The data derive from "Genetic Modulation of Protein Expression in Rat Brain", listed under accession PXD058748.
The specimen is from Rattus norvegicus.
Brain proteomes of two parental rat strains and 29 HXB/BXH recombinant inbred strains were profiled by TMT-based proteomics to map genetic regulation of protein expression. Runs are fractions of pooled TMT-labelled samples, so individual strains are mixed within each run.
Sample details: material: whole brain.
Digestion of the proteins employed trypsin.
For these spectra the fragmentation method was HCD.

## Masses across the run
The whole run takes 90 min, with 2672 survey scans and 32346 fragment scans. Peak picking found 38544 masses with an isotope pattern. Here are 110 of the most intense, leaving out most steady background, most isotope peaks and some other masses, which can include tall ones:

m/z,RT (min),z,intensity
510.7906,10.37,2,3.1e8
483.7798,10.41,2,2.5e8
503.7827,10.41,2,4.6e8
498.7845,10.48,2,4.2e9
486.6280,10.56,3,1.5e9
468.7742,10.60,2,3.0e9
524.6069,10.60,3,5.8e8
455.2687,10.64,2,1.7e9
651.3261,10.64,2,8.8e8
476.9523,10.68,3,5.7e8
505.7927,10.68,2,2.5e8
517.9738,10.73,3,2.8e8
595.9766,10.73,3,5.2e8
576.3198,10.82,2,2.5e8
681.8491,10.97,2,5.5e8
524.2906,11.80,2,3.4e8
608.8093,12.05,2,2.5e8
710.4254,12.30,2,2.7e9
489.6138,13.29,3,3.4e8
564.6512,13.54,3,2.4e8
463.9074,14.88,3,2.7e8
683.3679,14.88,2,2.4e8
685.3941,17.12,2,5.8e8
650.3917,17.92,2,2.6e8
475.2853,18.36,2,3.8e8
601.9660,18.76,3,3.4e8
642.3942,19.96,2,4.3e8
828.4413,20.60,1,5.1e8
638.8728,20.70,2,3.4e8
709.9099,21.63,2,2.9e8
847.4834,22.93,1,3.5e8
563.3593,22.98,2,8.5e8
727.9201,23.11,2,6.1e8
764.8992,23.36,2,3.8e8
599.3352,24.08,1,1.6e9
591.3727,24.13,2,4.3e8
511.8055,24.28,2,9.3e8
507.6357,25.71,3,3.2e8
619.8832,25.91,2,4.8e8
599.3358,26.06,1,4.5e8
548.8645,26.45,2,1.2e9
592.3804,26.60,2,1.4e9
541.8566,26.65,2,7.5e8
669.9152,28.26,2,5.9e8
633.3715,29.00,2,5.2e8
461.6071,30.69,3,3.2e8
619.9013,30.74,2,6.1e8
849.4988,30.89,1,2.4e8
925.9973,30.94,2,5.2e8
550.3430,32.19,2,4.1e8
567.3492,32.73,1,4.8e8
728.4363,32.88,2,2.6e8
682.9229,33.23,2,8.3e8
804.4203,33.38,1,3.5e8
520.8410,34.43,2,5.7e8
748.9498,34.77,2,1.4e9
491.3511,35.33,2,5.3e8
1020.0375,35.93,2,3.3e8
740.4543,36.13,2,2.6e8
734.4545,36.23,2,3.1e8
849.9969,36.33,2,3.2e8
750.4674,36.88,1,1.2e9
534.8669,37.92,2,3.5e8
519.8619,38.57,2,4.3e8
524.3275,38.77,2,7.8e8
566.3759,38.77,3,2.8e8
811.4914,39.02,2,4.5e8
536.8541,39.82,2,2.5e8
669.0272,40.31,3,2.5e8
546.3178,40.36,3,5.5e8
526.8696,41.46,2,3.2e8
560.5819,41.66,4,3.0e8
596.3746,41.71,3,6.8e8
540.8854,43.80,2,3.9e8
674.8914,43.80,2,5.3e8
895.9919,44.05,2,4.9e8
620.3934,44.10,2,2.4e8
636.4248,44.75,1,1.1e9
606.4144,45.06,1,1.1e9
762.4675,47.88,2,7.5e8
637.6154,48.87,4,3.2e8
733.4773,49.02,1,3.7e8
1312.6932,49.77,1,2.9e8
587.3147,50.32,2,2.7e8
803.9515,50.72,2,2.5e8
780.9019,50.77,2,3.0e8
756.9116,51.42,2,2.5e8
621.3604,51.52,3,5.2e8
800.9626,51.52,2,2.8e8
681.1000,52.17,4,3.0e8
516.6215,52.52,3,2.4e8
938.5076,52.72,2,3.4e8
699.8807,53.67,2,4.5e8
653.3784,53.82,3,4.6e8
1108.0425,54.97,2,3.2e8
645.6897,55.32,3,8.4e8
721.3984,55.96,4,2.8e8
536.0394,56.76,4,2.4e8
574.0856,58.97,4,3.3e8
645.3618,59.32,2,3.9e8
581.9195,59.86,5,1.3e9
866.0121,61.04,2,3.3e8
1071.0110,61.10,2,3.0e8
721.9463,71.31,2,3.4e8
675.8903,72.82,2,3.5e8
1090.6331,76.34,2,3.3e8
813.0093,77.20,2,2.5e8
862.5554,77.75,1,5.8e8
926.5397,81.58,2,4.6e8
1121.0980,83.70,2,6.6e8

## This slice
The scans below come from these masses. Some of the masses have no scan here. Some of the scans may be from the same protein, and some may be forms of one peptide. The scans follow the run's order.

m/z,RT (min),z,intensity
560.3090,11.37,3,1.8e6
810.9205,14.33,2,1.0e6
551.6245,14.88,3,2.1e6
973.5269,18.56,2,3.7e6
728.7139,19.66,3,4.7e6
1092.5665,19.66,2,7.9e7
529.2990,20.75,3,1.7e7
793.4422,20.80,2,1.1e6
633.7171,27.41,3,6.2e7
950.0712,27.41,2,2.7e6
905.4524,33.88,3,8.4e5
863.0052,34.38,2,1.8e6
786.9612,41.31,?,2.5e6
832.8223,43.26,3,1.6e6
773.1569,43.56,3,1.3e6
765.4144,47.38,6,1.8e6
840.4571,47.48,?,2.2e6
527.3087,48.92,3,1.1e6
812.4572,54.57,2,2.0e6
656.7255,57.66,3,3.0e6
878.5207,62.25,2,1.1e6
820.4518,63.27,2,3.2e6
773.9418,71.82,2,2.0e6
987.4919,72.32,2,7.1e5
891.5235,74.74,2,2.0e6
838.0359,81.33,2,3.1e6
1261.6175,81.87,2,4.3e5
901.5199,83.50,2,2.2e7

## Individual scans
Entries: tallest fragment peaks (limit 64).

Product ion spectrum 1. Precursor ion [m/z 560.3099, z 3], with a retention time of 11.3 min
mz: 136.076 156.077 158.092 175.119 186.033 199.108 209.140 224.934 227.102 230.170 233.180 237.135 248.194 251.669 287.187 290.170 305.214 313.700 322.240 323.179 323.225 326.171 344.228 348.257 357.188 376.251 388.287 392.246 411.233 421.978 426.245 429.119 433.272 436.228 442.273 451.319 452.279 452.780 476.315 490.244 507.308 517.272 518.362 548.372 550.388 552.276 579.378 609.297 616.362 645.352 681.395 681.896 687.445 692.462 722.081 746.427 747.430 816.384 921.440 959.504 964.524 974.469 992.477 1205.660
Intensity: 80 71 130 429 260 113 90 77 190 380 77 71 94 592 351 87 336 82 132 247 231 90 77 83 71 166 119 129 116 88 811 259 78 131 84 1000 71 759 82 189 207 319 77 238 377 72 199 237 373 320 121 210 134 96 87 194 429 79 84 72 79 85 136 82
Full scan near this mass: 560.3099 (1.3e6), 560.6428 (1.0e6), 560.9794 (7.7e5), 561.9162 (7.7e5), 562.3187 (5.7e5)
Matched peaks: intact tag = 305.214 | y3^2+ = 344.228 | b1 = 392.246 | y1 = 451.319 | y2 = 550.388 | b2 = 552.276 | b3 = 609.297 | y3 = 687.445 | b7 = 921.440 | b8-18 = 974.469 | b8 = 992.477
Top candidate: [TMTpro]-SC[Carbamidomethyl]GPGGTAHVK[TMTpro], 99%

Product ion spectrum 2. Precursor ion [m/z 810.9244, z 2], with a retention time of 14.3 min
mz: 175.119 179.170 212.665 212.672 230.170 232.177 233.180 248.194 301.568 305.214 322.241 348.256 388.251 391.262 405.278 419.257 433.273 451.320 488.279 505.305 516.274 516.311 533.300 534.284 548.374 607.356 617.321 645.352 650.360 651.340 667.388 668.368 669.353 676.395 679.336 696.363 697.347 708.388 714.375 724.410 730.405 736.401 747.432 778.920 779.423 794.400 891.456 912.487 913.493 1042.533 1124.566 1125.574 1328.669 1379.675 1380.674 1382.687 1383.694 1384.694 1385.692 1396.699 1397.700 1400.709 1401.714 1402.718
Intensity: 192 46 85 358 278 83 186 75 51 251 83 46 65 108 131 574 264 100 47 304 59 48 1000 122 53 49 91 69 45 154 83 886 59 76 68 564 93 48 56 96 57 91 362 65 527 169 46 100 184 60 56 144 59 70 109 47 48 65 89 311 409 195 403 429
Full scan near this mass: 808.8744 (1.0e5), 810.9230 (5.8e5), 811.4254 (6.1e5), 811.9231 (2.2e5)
Matched peaks: y1 = 175.119 | intact tag = 305.214 | a1 = 405.278 | b1 = 433.273 | b2-64 = 516.311 | b3-64 = 645.352 | y7-17 = 650.360 | y7 = 667.388 | y8 = 724.410 | p-64^2+ = 778.920 | y10 = 912.487 | y12-64 = 1124.566
Top candidate: [TMTpro]-QM[Oxidation]ETSGPPAGGLR, 90%

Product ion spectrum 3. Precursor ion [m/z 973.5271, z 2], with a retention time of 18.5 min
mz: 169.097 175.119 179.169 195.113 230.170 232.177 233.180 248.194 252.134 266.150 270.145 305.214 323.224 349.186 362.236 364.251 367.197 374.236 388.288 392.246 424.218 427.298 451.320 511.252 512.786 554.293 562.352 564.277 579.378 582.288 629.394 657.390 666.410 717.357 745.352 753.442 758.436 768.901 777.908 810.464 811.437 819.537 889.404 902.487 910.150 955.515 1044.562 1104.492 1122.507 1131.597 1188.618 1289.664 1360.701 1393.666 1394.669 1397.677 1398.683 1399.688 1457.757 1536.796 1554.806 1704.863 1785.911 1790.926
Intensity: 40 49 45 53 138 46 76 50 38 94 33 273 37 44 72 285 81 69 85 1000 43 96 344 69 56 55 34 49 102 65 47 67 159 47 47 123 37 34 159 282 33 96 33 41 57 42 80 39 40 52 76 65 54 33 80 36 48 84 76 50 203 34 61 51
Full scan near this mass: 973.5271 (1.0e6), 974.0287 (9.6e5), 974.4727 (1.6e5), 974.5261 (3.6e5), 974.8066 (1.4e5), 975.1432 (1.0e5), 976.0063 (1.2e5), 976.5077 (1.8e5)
Matched peaks: internal-PA = 169.097 | internal-PP = 195.113 | internal-PAT-18 = 252.134 | internal-PPA = 266.150 | internal-PAT = 270.145 | intact tag = 305.214 | a1 = 364.251 | internal-PPAT = 367.197 | b1 = 392.246 | internal-PPATG = 424.218 | y1 = 451.320 | internal-PPATGS = 511.252 | y2-17 = 562.352 | y2 = 579.378 | a4 = 629.394 | b4 = 657.390 | y3 = 666.410 | y4 = 753.442 | b5 = 758.436 | y13-18^2+ = 768.901 | y13^2+ = 777.908 | y5 = 810.464 | b7 = 902.487 | b8-18 = 955.515 | y7 = 1044.562 | y8 = 1131.597 | y9 = 1188.618 | y10 = 1289.664 | y11 = 1360.701 | y12 = 1457.757 | y13-18 = 1536.796 | y13 = 1554.806
Top candidate: [TMTpro]-SPPATGSAYGSSQK[TMTpro], 99%

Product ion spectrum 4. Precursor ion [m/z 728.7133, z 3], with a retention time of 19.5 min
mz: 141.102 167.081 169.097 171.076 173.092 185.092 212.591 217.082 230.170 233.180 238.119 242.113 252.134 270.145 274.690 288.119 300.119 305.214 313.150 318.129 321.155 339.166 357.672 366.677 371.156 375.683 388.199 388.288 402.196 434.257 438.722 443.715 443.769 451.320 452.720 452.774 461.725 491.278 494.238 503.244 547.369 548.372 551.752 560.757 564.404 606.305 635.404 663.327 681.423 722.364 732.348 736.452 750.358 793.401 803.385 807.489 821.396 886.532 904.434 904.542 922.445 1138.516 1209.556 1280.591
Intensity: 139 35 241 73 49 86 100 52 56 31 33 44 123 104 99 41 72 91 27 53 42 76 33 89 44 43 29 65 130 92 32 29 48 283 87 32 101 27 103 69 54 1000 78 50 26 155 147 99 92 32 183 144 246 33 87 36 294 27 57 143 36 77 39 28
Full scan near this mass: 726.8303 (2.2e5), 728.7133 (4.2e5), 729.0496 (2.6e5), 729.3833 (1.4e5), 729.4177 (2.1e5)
Matched peaks: internal-AP-28 = 141.102 | internal-SP-18 = 167.081 | internal-AP = 169.097 | internal-AT = 173.092 | internal-SP = 185.092 | internal-TD = 217.082 | internal-PAT-18 = 252.134 | internal-PAT = 270.145 | y2^2+ = 274.690 | internal-TDA = 288.119 | internal-TTD-18 = 300.119 | intact tag = 305.214 | internal-TTD = 318.129 | b1 = 434.257 | y6-18^2+ = 443.769 | y1 = 451.320 | y6^2+ = 452.774 | b2 = 491.278 | y2 = 548.372 | b3 = 606.305 | y3 = 635.404 | b4 = 663.327 | a5 = 722.364 | b5-18 = 732.348 | y4 = 736.452 | b5 = 750.358 | a6 = 793.401 | b6-18 = 803.385 | y5 = 807.489 | b6 = 821.396 | y6-18 = 886.532 | b7-18 = 904.434 | y6 = 904.542 | b7 = 922.445 | b9 = 1138.516 | b10 = 1209.556 | b11 = 1280.591
Top candidate: [TMTpro]-EGDGSATTDAAPATSPK[TMTpro], 99%

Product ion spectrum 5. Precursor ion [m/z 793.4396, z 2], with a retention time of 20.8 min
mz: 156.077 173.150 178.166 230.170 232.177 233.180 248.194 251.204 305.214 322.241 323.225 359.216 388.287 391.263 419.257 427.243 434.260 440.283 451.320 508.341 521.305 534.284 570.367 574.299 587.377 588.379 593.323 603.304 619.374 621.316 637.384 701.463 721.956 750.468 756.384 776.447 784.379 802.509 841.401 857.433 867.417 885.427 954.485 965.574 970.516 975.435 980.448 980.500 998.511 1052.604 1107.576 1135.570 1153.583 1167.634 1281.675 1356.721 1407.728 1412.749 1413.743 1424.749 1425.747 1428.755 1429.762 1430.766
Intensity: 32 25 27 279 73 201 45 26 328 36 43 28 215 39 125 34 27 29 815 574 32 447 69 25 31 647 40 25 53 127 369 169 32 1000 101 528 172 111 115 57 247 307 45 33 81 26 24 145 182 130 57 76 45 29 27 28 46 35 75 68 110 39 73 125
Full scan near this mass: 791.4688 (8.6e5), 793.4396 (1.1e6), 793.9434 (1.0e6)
Matched peaks: intact tag = 305.214 | a1 = 391.263 | b1 = 419.257 | y1 = 451.320 | b2 = 534.284 | y2-18 = 570.367 | y2 = 588.379 | a3 = 593.323 | b3-18 = 603.304 | b3 = 621.316 | y3 = 701.463 | a4 = 756.384 | b4 = 784.379 | y4 = 802.509 | a5 = 857.433 | b5-18 = 867.417 | b5 = 885.427 | y5 = 965.574 | a6 = 970.516 | b6-18 = 980.500 | b6 = 998.511 | y6 = 1052.604 | a7 = 1107.576 | b7 = 1135.570 | y7 = 1167.634
Top candidate: [TMTpro]-NDSYTLHK[TMTpro], 90%

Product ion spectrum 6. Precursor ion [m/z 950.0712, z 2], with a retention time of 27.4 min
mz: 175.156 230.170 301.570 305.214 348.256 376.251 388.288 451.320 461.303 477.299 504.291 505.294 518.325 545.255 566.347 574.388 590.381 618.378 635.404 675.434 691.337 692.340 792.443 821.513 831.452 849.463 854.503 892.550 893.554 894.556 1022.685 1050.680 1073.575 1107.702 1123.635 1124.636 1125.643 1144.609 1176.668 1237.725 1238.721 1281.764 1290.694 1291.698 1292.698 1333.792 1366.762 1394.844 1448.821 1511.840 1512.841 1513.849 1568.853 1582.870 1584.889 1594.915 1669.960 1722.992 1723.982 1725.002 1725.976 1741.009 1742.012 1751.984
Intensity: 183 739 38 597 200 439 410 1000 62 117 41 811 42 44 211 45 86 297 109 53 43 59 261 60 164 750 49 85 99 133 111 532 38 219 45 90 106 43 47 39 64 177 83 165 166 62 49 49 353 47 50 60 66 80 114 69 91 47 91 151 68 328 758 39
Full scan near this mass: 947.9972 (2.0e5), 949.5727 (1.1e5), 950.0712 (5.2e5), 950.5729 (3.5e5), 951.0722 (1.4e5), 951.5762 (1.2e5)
Matched peaks: intact tag = 305.214 | a1 = 348.256 | b1 = 376.251 | y1 = 451.320 | a2 = 477.299 | b2 = 505.294 | y2 = 566.347 | a3 = 590.381 | b3 = 618.378 | internal-EIK[TMTpro] = 675.434 | y4 = 792.443 | y5-18 = 831.452 | y5 = 849.463 | a4 = 1022.685 | b4 = 1050.680 | b5 = 1107.702 | y6 = 1281.764 | b7 = 1333.792 | y7 = 1394.844 | b8 = 1448.821
Top candidate: [TMTpro]-AEIK[TMTpro]GPEDK[TMTpro], 99%

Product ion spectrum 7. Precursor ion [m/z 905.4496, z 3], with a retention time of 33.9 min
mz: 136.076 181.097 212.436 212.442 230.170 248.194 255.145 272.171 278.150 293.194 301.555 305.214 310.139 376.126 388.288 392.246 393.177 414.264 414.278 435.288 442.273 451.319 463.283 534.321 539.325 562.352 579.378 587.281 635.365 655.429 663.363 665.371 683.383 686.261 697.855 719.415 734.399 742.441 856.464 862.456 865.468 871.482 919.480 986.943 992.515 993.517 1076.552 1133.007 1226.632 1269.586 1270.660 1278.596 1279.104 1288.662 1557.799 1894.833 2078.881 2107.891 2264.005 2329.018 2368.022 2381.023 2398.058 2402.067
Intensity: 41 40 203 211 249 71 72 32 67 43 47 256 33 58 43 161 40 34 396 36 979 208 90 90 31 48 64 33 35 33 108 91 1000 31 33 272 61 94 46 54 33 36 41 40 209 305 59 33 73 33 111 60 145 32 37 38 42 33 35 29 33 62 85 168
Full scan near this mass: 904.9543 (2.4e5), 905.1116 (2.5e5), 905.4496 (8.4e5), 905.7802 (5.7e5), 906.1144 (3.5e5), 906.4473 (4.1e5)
Matched peaks: Y immonium = 136.076 | intact tag = 305.214 | b1 = 392.246 | a2 = 435.288 | y1 = 451.319 | b2 = 463.283 | b3 = 534.321 | y2-17 = 562.352 | y2 = 579.378 | a4 = 635.365 | b4 = 663.363 | b5 = 734.399 | y3 = 742.441 | b6 = 862.456 | y4 = 871.482 | b7 = 919.480 | b15^2+ = 986.943 | b17 = 2264.005
Top candidate: [TMTpro]-SAAEAQGMSREEYEEYQK[TMTpro], 99%

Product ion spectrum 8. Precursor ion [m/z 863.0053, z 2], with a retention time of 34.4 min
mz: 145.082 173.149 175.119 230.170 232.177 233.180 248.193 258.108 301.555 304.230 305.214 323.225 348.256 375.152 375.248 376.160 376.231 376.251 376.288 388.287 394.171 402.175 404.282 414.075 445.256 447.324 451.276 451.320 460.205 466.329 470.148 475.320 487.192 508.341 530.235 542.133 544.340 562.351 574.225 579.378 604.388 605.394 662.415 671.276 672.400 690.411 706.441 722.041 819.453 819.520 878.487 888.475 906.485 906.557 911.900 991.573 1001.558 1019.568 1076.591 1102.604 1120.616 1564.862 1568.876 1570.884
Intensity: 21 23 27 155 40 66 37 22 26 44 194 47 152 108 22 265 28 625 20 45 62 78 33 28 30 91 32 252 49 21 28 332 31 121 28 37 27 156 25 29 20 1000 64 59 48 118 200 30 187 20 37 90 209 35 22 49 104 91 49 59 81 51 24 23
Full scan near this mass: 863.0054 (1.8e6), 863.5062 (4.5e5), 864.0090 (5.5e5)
Matched peaks: internal-QE = 258.108 | intact tag = 305.214 | a1 = 348.256 | b1 = 376.251 | a2 = 447.324 | y1 = 451.320 | b2 = 475.320 | y2 = 508.341 | b3-18 = 544.340 | b3 = 562.351 | y3 = 605.394 | a4 = 662.415 | b4-18 = 672.400 | b4 = 690.411 | y4 = 706.441 | b5 = 819.453 | y5 = 819.520 | a6 = 878.487 | b6-18 = 888.475 | b6 = 906.485 | y6 = 906.557 | a7 = 991.573 | b7-18 = 1001.558 | b7 = 1019.568 | b8-18 = 1102.604 | b8 = 1120.616
Top candidate: [TMTpro]-AVSQESLTPGK[TMTpro], 99%

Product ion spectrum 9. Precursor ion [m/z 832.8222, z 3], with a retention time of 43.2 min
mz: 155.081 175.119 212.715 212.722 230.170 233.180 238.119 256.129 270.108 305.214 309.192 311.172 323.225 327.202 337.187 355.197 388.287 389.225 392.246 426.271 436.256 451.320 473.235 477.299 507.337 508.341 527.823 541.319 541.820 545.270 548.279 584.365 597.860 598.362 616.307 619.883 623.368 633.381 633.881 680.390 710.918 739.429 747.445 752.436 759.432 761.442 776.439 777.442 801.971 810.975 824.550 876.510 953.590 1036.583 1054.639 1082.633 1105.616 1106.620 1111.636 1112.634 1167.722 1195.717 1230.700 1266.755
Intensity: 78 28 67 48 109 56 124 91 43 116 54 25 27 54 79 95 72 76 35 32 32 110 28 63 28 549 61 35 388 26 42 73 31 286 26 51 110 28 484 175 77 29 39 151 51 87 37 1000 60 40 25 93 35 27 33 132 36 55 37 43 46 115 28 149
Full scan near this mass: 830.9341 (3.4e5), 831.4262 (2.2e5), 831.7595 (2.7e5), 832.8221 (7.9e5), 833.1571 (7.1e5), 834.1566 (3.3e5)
Matched peaks: internal-PG = 155.081 | internal-PGT-18 = 238.119 | internal-PGT = 256.129 | internal-PGD = 270.108 | intact tag = 305.214 | internal-PGTV = 355.197 | y5^2+ = 389.225 | b1 = 392.246 | y1 = 451.320 | b3^2+ = 477.299 | y2 = 508.341 | b4^2+ = 541.820 | b5^2+ = 598.362 | y3 = 623.368 | b6^2+ = 633.881 | y4 = 680.390 | b8^2+ = 710.918 | b9-18^2+ = 752.436 | y5-18 = 759.432 | b9^2+ = 761.442 | y5 = 777.442 | b10-18^2+ = 801.971 | b10^2+ = 810.975 | b2 = 824.550 | y6 = 876.510 | b3 = 953.590 | a4 = 1054.639 | b4 = 1082.633 | a5 = 1167.722 | b5 = 1195.717 | y10 = 1230.700 | b6 = 1266.755
Top candidate: [TMTpro]-SK[TMTpro]EEIAPGTVVPGDGK[TMTpro], 99%

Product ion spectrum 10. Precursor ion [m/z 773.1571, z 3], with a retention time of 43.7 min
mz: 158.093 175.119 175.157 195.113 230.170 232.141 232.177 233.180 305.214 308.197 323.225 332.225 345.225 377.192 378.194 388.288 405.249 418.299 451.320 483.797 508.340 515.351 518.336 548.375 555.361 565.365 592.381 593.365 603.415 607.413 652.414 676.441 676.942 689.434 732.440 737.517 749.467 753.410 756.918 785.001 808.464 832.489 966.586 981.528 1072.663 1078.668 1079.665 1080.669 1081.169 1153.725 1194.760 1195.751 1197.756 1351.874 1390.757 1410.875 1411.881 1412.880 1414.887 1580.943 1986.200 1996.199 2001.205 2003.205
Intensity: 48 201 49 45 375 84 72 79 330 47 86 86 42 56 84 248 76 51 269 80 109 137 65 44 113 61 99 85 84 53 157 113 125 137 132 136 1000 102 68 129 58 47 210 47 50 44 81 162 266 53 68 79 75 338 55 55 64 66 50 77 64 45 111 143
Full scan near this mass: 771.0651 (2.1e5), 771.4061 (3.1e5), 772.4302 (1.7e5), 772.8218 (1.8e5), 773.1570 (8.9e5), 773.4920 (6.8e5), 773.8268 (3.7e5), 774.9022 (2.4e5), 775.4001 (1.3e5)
Matched peaks: y1-17 = 158.093 | y1 = 175.119 | y2 = 232.141 | intact tag = 305.214 | internal-PPI = 308.197 | y3 = 345.225 | internal-PPPI = 405.249 | b4^2+ = 483.797 | internal-PPPII = 518.336 | y5 = 555.361 | internal-GLK[TMTpro] = 603.415 | y6 = 652.414 | y10^2+ = 676.441 | y10^2+ iso1 = 676.942 | y7-17 = 732.440 | b1 = 737.517 | y7 = 749.467 | b7^2+ = 785.001 | b4 = 966.586 | y10 = 1351.874 | y13 = 1580.943
Top candidate: [TMTpro]-K[TMTpro]GGDGLK[TMTpro]PPPIIGR, 99%

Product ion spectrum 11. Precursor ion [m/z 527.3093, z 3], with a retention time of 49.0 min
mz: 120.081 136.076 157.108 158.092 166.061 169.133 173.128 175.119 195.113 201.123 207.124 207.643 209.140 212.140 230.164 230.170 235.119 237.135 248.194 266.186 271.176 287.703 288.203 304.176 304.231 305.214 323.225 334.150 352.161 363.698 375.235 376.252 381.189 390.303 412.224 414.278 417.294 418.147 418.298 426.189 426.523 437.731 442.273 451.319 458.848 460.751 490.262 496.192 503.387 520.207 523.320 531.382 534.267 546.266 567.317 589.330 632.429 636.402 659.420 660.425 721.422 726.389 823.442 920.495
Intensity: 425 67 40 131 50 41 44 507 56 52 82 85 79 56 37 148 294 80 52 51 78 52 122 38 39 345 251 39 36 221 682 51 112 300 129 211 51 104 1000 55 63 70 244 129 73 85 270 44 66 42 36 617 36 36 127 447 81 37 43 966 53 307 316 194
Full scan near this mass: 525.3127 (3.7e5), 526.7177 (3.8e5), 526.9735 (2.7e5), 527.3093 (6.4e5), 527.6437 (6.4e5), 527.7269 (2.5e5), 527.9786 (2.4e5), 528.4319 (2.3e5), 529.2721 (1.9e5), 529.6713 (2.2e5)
Matched peaks: y1-18 = 157.108 | y1-17 = 158.092 | internal-SL-28 = 173.128 | y1 = 175.119 | internal-PP = 195.113 | internal-SL = 201.123 | internal-PH-28 = 207.124 | internal-HV-28 = 209.140 | internal-PH = 235.119 | internal-HV = 237.135 | y2-17 = 271.176 | y2 = 288.203 | intact tag = 305.214 | internal-HVD = 352.161 | y6^2+ = 363.698 | y3 = 375.235 | a1 = 390.303 | y7^2+ = 412.224 | b1 = 418.298 | y8^2+ = 460.751 | y4 = 490.262 | a2 = 503.387 | b2 = 531.382 | internal-PPHVD = 546.266 | y5 = 589.330 | a3 = 632.429 | b3 = 660.425 | y6 = 726.389 | y7 = 823.442 | y8 = 920.495
Top candidate: [TMTpro]-LIEPPHVDSLR, 99%

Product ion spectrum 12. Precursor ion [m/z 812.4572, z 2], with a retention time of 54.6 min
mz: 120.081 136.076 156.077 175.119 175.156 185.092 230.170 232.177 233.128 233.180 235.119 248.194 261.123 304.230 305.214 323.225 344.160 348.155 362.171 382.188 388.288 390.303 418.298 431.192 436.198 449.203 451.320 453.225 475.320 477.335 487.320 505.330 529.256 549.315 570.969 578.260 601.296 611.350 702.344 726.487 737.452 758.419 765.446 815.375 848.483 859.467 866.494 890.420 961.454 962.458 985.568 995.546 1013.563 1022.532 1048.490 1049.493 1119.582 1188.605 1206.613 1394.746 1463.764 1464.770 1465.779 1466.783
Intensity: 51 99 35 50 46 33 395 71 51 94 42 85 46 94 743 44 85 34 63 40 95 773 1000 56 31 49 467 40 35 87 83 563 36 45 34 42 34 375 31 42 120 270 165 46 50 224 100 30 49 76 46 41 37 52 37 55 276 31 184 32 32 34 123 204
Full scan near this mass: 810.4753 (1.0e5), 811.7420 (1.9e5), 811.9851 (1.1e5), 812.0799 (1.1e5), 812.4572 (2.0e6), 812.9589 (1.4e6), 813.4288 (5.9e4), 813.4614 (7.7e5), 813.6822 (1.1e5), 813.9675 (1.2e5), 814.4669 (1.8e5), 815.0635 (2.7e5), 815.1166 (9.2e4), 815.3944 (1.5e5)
Matched peaks: F immonium = 120.081 | Y immonium = 136.076 | internal-SP = 185.092 | internal-PY-28 = 233.128 | internal-PY = 261.123 | intact tag = 305.214 | internal-PYT-18 = 344.160 | internal-SPY = 348.155 | internal-PYT = 362.171 | a1 = 390.303 | b1 = 418.298 | internal-SPYT = 449.203 | y1 = 451.320 | a2 = 477.335 | b2-18 = 487.320 | b2 = 505.330 | y2 = 611.350 | a4 = 737.452 | y3 = 758.419 | b4 = 765.446 | b5-18 = 848.483 | y4 = 859.467 | b5 = 866.494 | a6 = 985.568 | b6-18 = 995.546 | b6 = 1013.563 | y5 = 1022.532 | y6 = 1119.582 | y7-18 = 1188.605 | y7 = 1206.613
Top candidate: [TMTpro]-ISPYTFC[Carbamidomethyl]K[TMTpro], 99%

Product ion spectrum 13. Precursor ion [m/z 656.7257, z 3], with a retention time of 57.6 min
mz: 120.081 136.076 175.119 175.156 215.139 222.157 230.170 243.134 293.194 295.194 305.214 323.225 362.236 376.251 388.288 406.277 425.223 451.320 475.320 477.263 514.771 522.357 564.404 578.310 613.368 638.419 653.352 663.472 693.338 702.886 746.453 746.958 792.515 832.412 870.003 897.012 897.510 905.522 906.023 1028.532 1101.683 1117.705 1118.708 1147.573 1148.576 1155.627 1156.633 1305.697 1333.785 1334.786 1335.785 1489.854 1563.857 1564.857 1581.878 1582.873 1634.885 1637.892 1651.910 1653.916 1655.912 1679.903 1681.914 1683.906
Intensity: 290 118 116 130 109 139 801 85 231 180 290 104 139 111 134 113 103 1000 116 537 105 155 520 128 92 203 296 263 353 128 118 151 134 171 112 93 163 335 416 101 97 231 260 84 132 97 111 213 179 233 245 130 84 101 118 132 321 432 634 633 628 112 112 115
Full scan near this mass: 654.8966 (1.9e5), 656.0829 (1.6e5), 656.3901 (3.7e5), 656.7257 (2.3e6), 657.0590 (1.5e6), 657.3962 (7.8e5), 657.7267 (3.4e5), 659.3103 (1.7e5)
Matched peaks: intact tag = 305.214 | b1 = 362.236 | b5^2+ = 425.223 | y1 = 451.320 | b2 = 477.263 | y2 = 564.404 | b3 = 578.310 | y8^2+ = 638.419 | b9^2+ = 653.352 | y3 = 663.472 | b4 = 693.338 | b10^2+ = 702.886 | y10^2+ = 746.453 | y10^2+ iso1 = 746.958 | y4 = 792.515 | b5-17 = 832.412 | b9 = 1305.697
Top candidate: [TMTpro]-GDTDRLTLEVLK[TMTpro], 99%

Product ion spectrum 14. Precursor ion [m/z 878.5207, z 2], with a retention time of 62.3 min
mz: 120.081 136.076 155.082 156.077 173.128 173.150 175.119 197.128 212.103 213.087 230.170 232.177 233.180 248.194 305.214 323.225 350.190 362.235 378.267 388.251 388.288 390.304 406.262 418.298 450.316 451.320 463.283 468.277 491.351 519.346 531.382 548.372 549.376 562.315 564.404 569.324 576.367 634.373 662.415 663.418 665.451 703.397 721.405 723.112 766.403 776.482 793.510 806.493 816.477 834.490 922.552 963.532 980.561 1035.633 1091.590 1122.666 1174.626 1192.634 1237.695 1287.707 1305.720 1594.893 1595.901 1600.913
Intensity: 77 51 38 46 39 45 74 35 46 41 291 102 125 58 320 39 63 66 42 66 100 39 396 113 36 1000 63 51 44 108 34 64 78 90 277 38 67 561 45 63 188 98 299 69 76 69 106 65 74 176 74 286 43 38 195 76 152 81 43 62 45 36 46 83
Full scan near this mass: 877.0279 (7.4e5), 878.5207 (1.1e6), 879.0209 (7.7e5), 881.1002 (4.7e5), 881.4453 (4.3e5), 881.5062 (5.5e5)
Matched peaks: intact tag = 305.214 | a1 = 378.267 | b1 = 406.262 | y1 = 451.320 | a2 = 491.351 | b2 = 519.346 | y2 = 564.404 | b3 = 634.373 | y3 = 665.451 | b4-18 = 703.397 | b4 = 721.405 | y4-17 = 776.482 | y4 = 793.510 | a5 = 806.493 | b5-18 = 816.477 | b5 = 834.490 | y5 = 922.552 | b6 = 963.532 | y6 = 1035.633 | b7 = 1091.590 | y7 = 1122.666 | b8-18 = 1174.626 | b8 = 1192.634 | y8 = 1237.695 | b9-18 = 1287.707 | b9 = 1305.720
Top candidate: [TMTpro]-TLDSLEQTIK[TMTpro], 99%

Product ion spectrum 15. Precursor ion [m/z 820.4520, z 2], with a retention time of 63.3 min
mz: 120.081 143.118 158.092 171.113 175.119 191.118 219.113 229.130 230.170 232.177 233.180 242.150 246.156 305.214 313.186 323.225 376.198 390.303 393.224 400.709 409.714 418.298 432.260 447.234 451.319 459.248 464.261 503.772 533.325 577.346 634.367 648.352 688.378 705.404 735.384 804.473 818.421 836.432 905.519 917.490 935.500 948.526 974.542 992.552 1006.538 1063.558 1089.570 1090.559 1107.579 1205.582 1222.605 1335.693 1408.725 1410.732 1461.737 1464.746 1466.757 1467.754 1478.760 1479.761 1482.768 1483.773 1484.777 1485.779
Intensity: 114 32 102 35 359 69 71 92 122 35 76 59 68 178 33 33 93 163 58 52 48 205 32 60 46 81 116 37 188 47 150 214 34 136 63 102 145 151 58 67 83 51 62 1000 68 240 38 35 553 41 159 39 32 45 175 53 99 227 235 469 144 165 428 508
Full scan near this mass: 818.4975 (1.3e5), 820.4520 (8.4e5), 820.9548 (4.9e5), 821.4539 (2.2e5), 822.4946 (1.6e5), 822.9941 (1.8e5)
Matched peaks: F immonium = 120.081 | internal-VA-28 = 143.118 | y1-17 = 158.092 | internal-VA = 171.113 | y1 = 175.119 | internal-AF-28 = 191.118 | internal-AF = 219.113 | y2-17 = 229.130 | internal-AGI = 242.150 | y2 = 246.156 | intact tag = 305.214 | internal-AGIA = 313.186 | y3-17 = 376.198 | a1 = 390.303 | y3 = 393.224 | b1 = 418.298 | y4-17 = 447.234 | y4 = 464.261 | b2 = 533.325 | y5 = 577.346 | y6 = 634.367 | b3 = 648.352 | y7-17 = 688.378 | y7 = 705.404 | b4 = 735.384 | y8 = 804.473 | b5-18 = 818.421 | b5 = 836.432 | y9 = 905.519 | b6-18 = 917.490 | b6 = 935.500 | y10-18 = 974.542 | y10 = 992.552 | b7 = 1006.538 | b8 = 1063.558 | y11-18 = 1089.570 | y11-17 = 1090.559 | y11 = 1107.579 | y12-17 = 1205.582 | y12 = 1222.605
Top candidate: [TMTpro]-LDDSTVAGIAFAR, 99%

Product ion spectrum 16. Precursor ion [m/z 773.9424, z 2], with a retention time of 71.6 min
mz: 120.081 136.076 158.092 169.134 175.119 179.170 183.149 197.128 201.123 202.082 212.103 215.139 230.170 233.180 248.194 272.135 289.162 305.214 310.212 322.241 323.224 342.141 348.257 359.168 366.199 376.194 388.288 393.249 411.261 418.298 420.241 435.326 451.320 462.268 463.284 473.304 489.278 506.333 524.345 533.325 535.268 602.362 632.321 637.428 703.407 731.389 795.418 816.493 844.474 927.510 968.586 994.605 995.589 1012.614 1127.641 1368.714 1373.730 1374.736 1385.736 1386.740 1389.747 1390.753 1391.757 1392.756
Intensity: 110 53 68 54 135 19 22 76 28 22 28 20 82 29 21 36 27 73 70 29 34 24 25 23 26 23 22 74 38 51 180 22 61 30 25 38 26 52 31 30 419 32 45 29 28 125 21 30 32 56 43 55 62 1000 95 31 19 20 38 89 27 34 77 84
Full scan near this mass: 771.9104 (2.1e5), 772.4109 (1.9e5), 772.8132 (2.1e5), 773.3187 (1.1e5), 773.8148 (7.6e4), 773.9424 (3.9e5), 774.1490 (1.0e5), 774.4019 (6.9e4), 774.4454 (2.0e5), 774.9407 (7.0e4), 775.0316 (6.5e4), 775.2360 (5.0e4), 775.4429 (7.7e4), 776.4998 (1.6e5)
Matched peaks: y1-17 = 158.092 | internal-PV-28 = 169.134 | y1 = 175.119 | internal-PV = 197.128 | internal-LS = 201.123 | internal-SN = 202.082 | internal-LT = 215.139 | y2-17 = 272.135 | y2 = 289.162 | intact tag = 305.214 | internal-PVL = 310.212 | y3-17 = 359.168 | y3 = 376.194 | internal-PVLT = 411.261 | b1 = 420.241 | y4 = 489.278 | internal-PVLTL = 524.345 | b2 = 535.268 | y5 = 602.362 | b3 = 632.321 | internal-PVLTLL = 637.428 | y6 = 703.407 | b4 = 731.389 | y7 = 816.493 | b5 = 844.474 | b6-18 = 927.510 | y9-18 = 994.605 | y9-17 = 995.589 | y9 = 1012.614 | y10 = 1127.641
Top candidate: [TMTpro]-DDPVLTLLSNR, 99%

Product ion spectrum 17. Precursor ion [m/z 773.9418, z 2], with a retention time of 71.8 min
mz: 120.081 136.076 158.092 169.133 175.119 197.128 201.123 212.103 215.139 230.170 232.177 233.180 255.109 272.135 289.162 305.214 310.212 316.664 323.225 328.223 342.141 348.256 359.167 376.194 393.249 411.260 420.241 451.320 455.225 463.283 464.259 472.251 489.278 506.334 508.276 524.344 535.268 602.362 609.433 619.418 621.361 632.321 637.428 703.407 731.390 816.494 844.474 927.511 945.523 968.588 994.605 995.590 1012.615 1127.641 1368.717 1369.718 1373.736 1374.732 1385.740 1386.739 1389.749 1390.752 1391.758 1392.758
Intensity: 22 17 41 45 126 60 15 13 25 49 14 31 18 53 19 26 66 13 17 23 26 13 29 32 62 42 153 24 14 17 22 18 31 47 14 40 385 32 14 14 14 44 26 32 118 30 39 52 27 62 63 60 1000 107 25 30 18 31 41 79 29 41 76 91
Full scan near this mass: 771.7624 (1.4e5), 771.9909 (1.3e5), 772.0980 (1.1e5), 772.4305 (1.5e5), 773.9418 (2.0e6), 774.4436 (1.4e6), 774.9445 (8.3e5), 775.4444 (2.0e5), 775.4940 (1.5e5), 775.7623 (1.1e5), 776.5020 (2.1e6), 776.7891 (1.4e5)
Same precursor as scan 16 and at about the same time. The peaks in common include scan 16's y2, y3, y4, y5, y6, y7, y9 and y10.
Matched peaks: y1-17 = 158.092 | internal-PV-28 = 169.133 | y1 = 175.119 | internal-PV = 197.128 | internal-LS = 201.123 | internal-LT = 215.139 | y2-17 = 272.135 | y2 = 289.162 | intact tag = 305.214 | internal-PVL = 310.212 | internal-LTL = 328.223 | y3-17 = 359.167 | y3 = 376.194 | internal-PVLT = 411.260 | b1 = 420.241 | y4-17 = 472.251 | y4 = 489.278 | internal-PVLTL = 524.344 | b2 = 535.268 | y5 = 602.362 | b3 = 632.321 | internal-PVLTLL = 637.428 | y6 = 703.407 | b4 = 731.390 | y7 = 816.494 | b5 = 844.474 | b6-18 = 927.511 | b6 = 945.523 | y9-18 = 994.605 | y9-17 = 995.590 | y9 = 1012.615 | y10 = 1127.641
Top candidate: [TMTpro]-DDPVLTLLSNR, 99%

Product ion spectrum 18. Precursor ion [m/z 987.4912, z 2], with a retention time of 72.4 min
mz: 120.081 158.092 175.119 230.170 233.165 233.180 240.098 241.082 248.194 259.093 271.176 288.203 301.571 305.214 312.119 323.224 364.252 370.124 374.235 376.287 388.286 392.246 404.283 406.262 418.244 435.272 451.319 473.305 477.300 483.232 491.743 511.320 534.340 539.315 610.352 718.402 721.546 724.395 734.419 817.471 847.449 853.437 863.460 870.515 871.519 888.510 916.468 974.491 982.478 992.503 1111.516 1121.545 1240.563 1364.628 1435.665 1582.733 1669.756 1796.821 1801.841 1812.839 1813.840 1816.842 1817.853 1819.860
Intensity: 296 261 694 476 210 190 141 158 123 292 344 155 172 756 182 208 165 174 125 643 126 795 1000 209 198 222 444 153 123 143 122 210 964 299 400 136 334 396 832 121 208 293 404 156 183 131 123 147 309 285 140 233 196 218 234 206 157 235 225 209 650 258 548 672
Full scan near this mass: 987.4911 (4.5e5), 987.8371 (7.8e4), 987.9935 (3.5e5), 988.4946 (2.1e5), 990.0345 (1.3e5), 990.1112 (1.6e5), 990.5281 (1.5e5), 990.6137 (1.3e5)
Matched peaks: F immonium = 120.081 | y1-17 = 158.092 | y1 = 175.119 | internal-EE-18 = 241.082 | internal-EE = 259.093 | y2-17 = 271.176 | y2 = 288.203 | intact tag = 305.214 | a1 = 364.252 | b1 = 392.246 | y3-17 = 418.244 | y3 = 435.272 | a2 = 511.320 | y4 = 534.340 | b2 = 539.315 | b3 = 610.352 | b4 = 724.395 | y6 = 734.419 | b5 = 853.437 | y7 = 863.460 | y8-18 = 974.491 | b6 = 982.478 | y8 = 992.503 | b7 = 1111.516 | y9 = 1121.545 | b8 = 1240.563 | y11 = 1364.628 | y12 = 1435.665 | y13 = 1582.733 | b12-17 = 1669.756
Top candidate: [TMTpro]-SFANEEEEAEVFLR, 99%

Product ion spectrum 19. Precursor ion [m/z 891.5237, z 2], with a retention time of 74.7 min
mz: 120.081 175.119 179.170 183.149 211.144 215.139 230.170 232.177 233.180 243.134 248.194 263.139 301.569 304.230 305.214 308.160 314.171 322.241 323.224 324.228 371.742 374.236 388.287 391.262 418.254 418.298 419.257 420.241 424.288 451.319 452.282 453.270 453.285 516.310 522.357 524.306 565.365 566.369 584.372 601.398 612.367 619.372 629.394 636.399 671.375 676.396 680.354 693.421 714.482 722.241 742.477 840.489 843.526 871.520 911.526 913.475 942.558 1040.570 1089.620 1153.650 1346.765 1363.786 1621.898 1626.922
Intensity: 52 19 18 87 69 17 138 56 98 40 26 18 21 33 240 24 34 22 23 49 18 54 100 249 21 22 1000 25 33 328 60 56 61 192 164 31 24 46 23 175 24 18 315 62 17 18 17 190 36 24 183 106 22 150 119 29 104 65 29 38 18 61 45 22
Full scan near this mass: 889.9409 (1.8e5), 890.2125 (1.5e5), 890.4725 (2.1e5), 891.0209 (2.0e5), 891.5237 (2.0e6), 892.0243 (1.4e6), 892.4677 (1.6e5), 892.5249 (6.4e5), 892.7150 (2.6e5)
Matched peaks: F immonium = 120.081 | y1 = 175.119 | intact tag = 305.214 | internal-AIE = 314.171 | b1 = 418.298 | y4 = 516.310 | y5-17 = 612.367 | y5 = 629.394 | b3-17 = 676.396 | b3 = 693.421 | b4 = 840.489 | y7 = 871.520 | b5 = 911.526 | y8 = 942.558 | y9 = 1089.620 | b7 = 1153.650
Top candidate: [TMTpro]-IQFFAIEIARNR, 55%

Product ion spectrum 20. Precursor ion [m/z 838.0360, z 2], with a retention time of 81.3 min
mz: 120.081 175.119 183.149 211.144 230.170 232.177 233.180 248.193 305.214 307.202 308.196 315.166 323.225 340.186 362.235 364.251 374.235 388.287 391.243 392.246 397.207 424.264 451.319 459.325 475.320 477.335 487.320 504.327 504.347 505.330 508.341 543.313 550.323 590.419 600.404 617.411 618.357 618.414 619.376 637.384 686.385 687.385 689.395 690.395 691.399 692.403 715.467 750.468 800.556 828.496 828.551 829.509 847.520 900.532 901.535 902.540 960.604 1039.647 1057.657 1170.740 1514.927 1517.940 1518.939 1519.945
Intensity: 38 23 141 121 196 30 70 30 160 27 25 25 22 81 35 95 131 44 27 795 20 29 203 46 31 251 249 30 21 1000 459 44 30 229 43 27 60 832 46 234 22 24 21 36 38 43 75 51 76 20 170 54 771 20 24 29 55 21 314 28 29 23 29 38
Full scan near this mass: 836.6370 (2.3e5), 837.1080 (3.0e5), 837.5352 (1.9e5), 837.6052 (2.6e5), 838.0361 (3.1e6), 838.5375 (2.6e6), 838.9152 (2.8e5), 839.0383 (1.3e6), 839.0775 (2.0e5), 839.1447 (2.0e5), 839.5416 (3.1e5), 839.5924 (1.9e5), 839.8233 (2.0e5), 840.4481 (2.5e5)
Matched peaks: internal-LP-28 = 183.149 | internal-LP = 211.144 | intact tag = 305.214 | internal-PLP = 308.196 | internal-PLE = 340.186 | a1 = 364.251 | b1 = 392.246 | internal-PLEG = 397.207 | y5^2+ = 424.264 | y1 = 451.319 | a2 = 477.335 | b2-18 = 487.320 | b2 = 505.330 | y2 = 508.341 | internal-PLPLE = 550.323 | a3 = 590.419 | b3-18 = 600.404 | b3 = 618.414 | y3-18 = 619.376 | y3 = 637.384 | b4 = 715.467 | y4 = 750.468 | a5 = 800.556 | b5 = 828.551 | y5 = 847.520 | y6 = 960.604 | y7-18 = 1039.647 | y7 = 1057.657 | y8 = 1170.740
Top candidate: [TMTpro]-SLLPLPLEGK[TMTpro], 99%

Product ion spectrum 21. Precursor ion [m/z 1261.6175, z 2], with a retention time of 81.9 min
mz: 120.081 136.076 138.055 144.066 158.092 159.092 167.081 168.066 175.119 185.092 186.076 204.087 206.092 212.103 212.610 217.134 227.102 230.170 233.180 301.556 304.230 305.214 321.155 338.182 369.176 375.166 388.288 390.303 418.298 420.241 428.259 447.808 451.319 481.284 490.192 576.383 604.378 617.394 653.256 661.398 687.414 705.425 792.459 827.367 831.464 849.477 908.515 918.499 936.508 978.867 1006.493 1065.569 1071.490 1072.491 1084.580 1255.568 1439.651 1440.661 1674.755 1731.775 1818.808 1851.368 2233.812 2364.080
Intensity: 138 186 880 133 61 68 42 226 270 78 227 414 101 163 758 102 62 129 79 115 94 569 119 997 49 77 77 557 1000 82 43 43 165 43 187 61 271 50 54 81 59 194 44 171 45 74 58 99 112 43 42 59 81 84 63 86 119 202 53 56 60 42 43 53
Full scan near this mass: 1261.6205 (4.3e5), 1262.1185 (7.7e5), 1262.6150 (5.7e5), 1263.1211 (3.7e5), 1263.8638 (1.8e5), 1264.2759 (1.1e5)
Matched peaks: F immonium = 120.081 | Y immonium = 136.076 | y1-17 = 158.092 | W immonium = 159.092 | internal-PS-18 = 167.081 | y1 = 175.119 | internal-PS = 185.092 | internal-PN = 212.103 | intact tag = 305.214 | y2-17 = 321.155 | y2 = 338.182 | internal-PSPS = 369.176 | internal-WTS = 375.166 | a1 = 390.303 | b1 = 418.298 | internal-PNYD = 490.192 | a2 = 576.383 | b2 = 604.378 | internal-PNYDY = 653.256 | b3-18 = 687.414 | b3 = 705.425 | b4 = 792.459 | y6 = 827.367 | b5-18 = 831.464 | b5 = 849.477 | a6 = 908.515 | b6-18 = 918.499 | b6 = 936.508 | b7-18 = 1065.569 | y8 = 1071.490 | y8 iso1 = 1072.491 | y10 = 1255.568 | y12 = 1439.651 | y12 iso1 = 1440.661
Top candidate: [TMTpro]-LWTSGSFPSPSPFPNYDYR, 99%

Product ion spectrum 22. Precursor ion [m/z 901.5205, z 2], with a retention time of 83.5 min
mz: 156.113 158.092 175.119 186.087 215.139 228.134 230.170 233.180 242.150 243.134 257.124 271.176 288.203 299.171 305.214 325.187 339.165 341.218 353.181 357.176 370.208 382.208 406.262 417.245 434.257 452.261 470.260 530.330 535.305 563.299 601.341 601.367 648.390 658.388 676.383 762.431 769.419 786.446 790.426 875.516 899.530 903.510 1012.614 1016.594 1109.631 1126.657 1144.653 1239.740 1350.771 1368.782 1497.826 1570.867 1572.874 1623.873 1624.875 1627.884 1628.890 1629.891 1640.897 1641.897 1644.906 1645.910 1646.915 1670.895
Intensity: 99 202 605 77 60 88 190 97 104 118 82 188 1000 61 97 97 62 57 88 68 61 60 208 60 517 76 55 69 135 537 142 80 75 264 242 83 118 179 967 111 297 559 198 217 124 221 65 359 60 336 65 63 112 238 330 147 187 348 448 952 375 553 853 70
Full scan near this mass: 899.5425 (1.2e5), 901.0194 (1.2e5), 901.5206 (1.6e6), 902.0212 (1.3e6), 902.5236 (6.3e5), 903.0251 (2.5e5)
Matched peaks: y1-17 = 158.092 | y1 = 175.119 | internal-QG = 186.087 | internal-EL-28 = 215.139 | internal-LN = 228.134 | internal-IQ = 242.150 | internal-EL = 243.134 | internal-QGA = 257.124 | y2-17 = 271.176 | y2 = 288.203 | internal-IQG = 299.171 | intact tag = 305.214 | internal-ELN-18 = 339.165 | internal-LNI = 341.218 | internal-ELN = 357.176 | internal-IQGA = 370.208 | a1 = 406.262 | y3 = 417.245 | b1 = 434.257 | internal-ELNI = 470.260 | y4 = 530.330 | a2 = 535.305 | b2 = 563.299 | y5 = 601.367 | a3 = 648.390 | y6 = 658.388 | b3 = 676.383 | a4 = 762.431 | y7-17 = 769.419 | y7 = 786.446 | b4 = 790.426 | a5 = 875.516 | y8 = 899.530 | b5 = 903.510 | y9 = 1012.614 | b6 = 1016.594 | y10-17 = 1109.631 | y10 = 1126.657 | b7 = 1144.653 | y11 = 1239.740 | y12-18 = 1350.771 | y12 = 1368.782
Top candidate: [TMTpro]-EELNIIQGALELR, 99%

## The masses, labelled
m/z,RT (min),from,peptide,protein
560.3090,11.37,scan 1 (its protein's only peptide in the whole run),[TMTpro]-SC[Carbamidomethyl]GPGGTAHVK[TMTpro],Usp31 (rests on one peptide)
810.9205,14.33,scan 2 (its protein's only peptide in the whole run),[TMTpro]-QM[Oxidation]ETSGPPAGGLR,Svip (rests on one peptide)
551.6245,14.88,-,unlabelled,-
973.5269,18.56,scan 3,[TMTpro]-SPPATGSAYGSSQK[TMTpro],Thrap3
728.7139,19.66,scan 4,[TMTpro]-EGDGSATTDAAPATSPK[TMTpro],Gap43
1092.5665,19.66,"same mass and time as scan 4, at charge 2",[TMTpro]-EGDGSATTDAAPATSPK[TMTpro],Gap43
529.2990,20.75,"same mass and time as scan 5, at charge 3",[TMTpro]-NDSYTLHK[TMTpro],Psmc5
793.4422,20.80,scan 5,[TMTpro]-NDSYTLHK[TMTpro],Psmc5
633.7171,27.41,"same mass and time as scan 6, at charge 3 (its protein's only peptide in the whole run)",[TMTpro]-AEIK[TMTpro]GPEDK[TMTpro],Atp5f1c (rests on one peptide)
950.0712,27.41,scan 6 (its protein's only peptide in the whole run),[TMTpro]-AEIK[TMTpro]GPEDK[TMTpro],Atp5f1c (rests on one peptide)
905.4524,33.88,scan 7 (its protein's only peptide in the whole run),[TMTpro]-SAAEAQGMSREEYEEYQK[TMTpro],Cplx3 (rests on one peptide)
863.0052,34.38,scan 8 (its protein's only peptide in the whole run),[TMTpro]-AVSQESLTPGK[TMTpro],Nexn (rests on one peptide)
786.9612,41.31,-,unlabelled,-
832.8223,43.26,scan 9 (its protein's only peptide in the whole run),[TMTpro]-SK[TMTpro]EEIAPGTVVPGDGK[TMTpro],Eif4enif1 (rests on one peptide)
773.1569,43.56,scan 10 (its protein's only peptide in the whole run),[TMTpro]-K[TMTpro]GGDGLK[TMTpro]PPPIIGR,Ola1 (rests on one peptide)
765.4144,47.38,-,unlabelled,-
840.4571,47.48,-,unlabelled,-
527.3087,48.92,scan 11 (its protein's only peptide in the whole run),[TMTpro]-LIEPPHVDSLR,Dhx57 (rests on one peptide)
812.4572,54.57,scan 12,[TMTpro]-ISPYTFC[Carbamidomethyl]K[TMTpro],Gucy1b1
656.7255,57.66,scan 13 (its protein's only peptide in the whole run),[TMTpro]-GDTDRLTLEVLK[TMTpro],Arpin (rests on one peptide)
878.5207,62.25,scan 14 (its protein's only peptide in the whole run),[TMTpro]-TLDSLEQTIK[TMTpro],Etl4 (rests on one peptide)
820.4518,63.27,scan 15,[TMTpro]-LDDSTVAGIAFAR,Arfgef3
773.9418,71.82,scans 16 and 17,[TMTpro]-DDPVLTLLSNR,Cnnm1
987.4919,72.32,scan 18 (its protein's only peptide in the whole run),[TMTpro]-SFANEEEEAEVFLR,Abcb9 (rests on one peptide)
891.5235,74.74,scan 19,[TMTpro]-IQFFAIEIARNR (uncertain),"RGD1562502 protein (B2RYV5), if the peptide is right"
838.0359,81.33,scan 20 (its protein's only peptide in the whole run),[TMTpro]-SLLPLPLEGK[TMTpro],Lrfn2 (rests on one peptide)
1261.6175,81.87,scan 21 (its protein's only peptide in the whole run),[TMTpro]-LWTSGSFPSPSPFPNYDYR,Syt12 (rests on one peptide)
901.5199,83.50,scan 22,[TMTpro]-EELNIIQGALELR,Cnnm1

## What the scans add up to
- Scans 16, 17 and 22: 2 peptides of Metal transporter (Cnnm1, A0A8I6G7K3). These scans cover residues 413-425 and 846-856 of its 970 residues.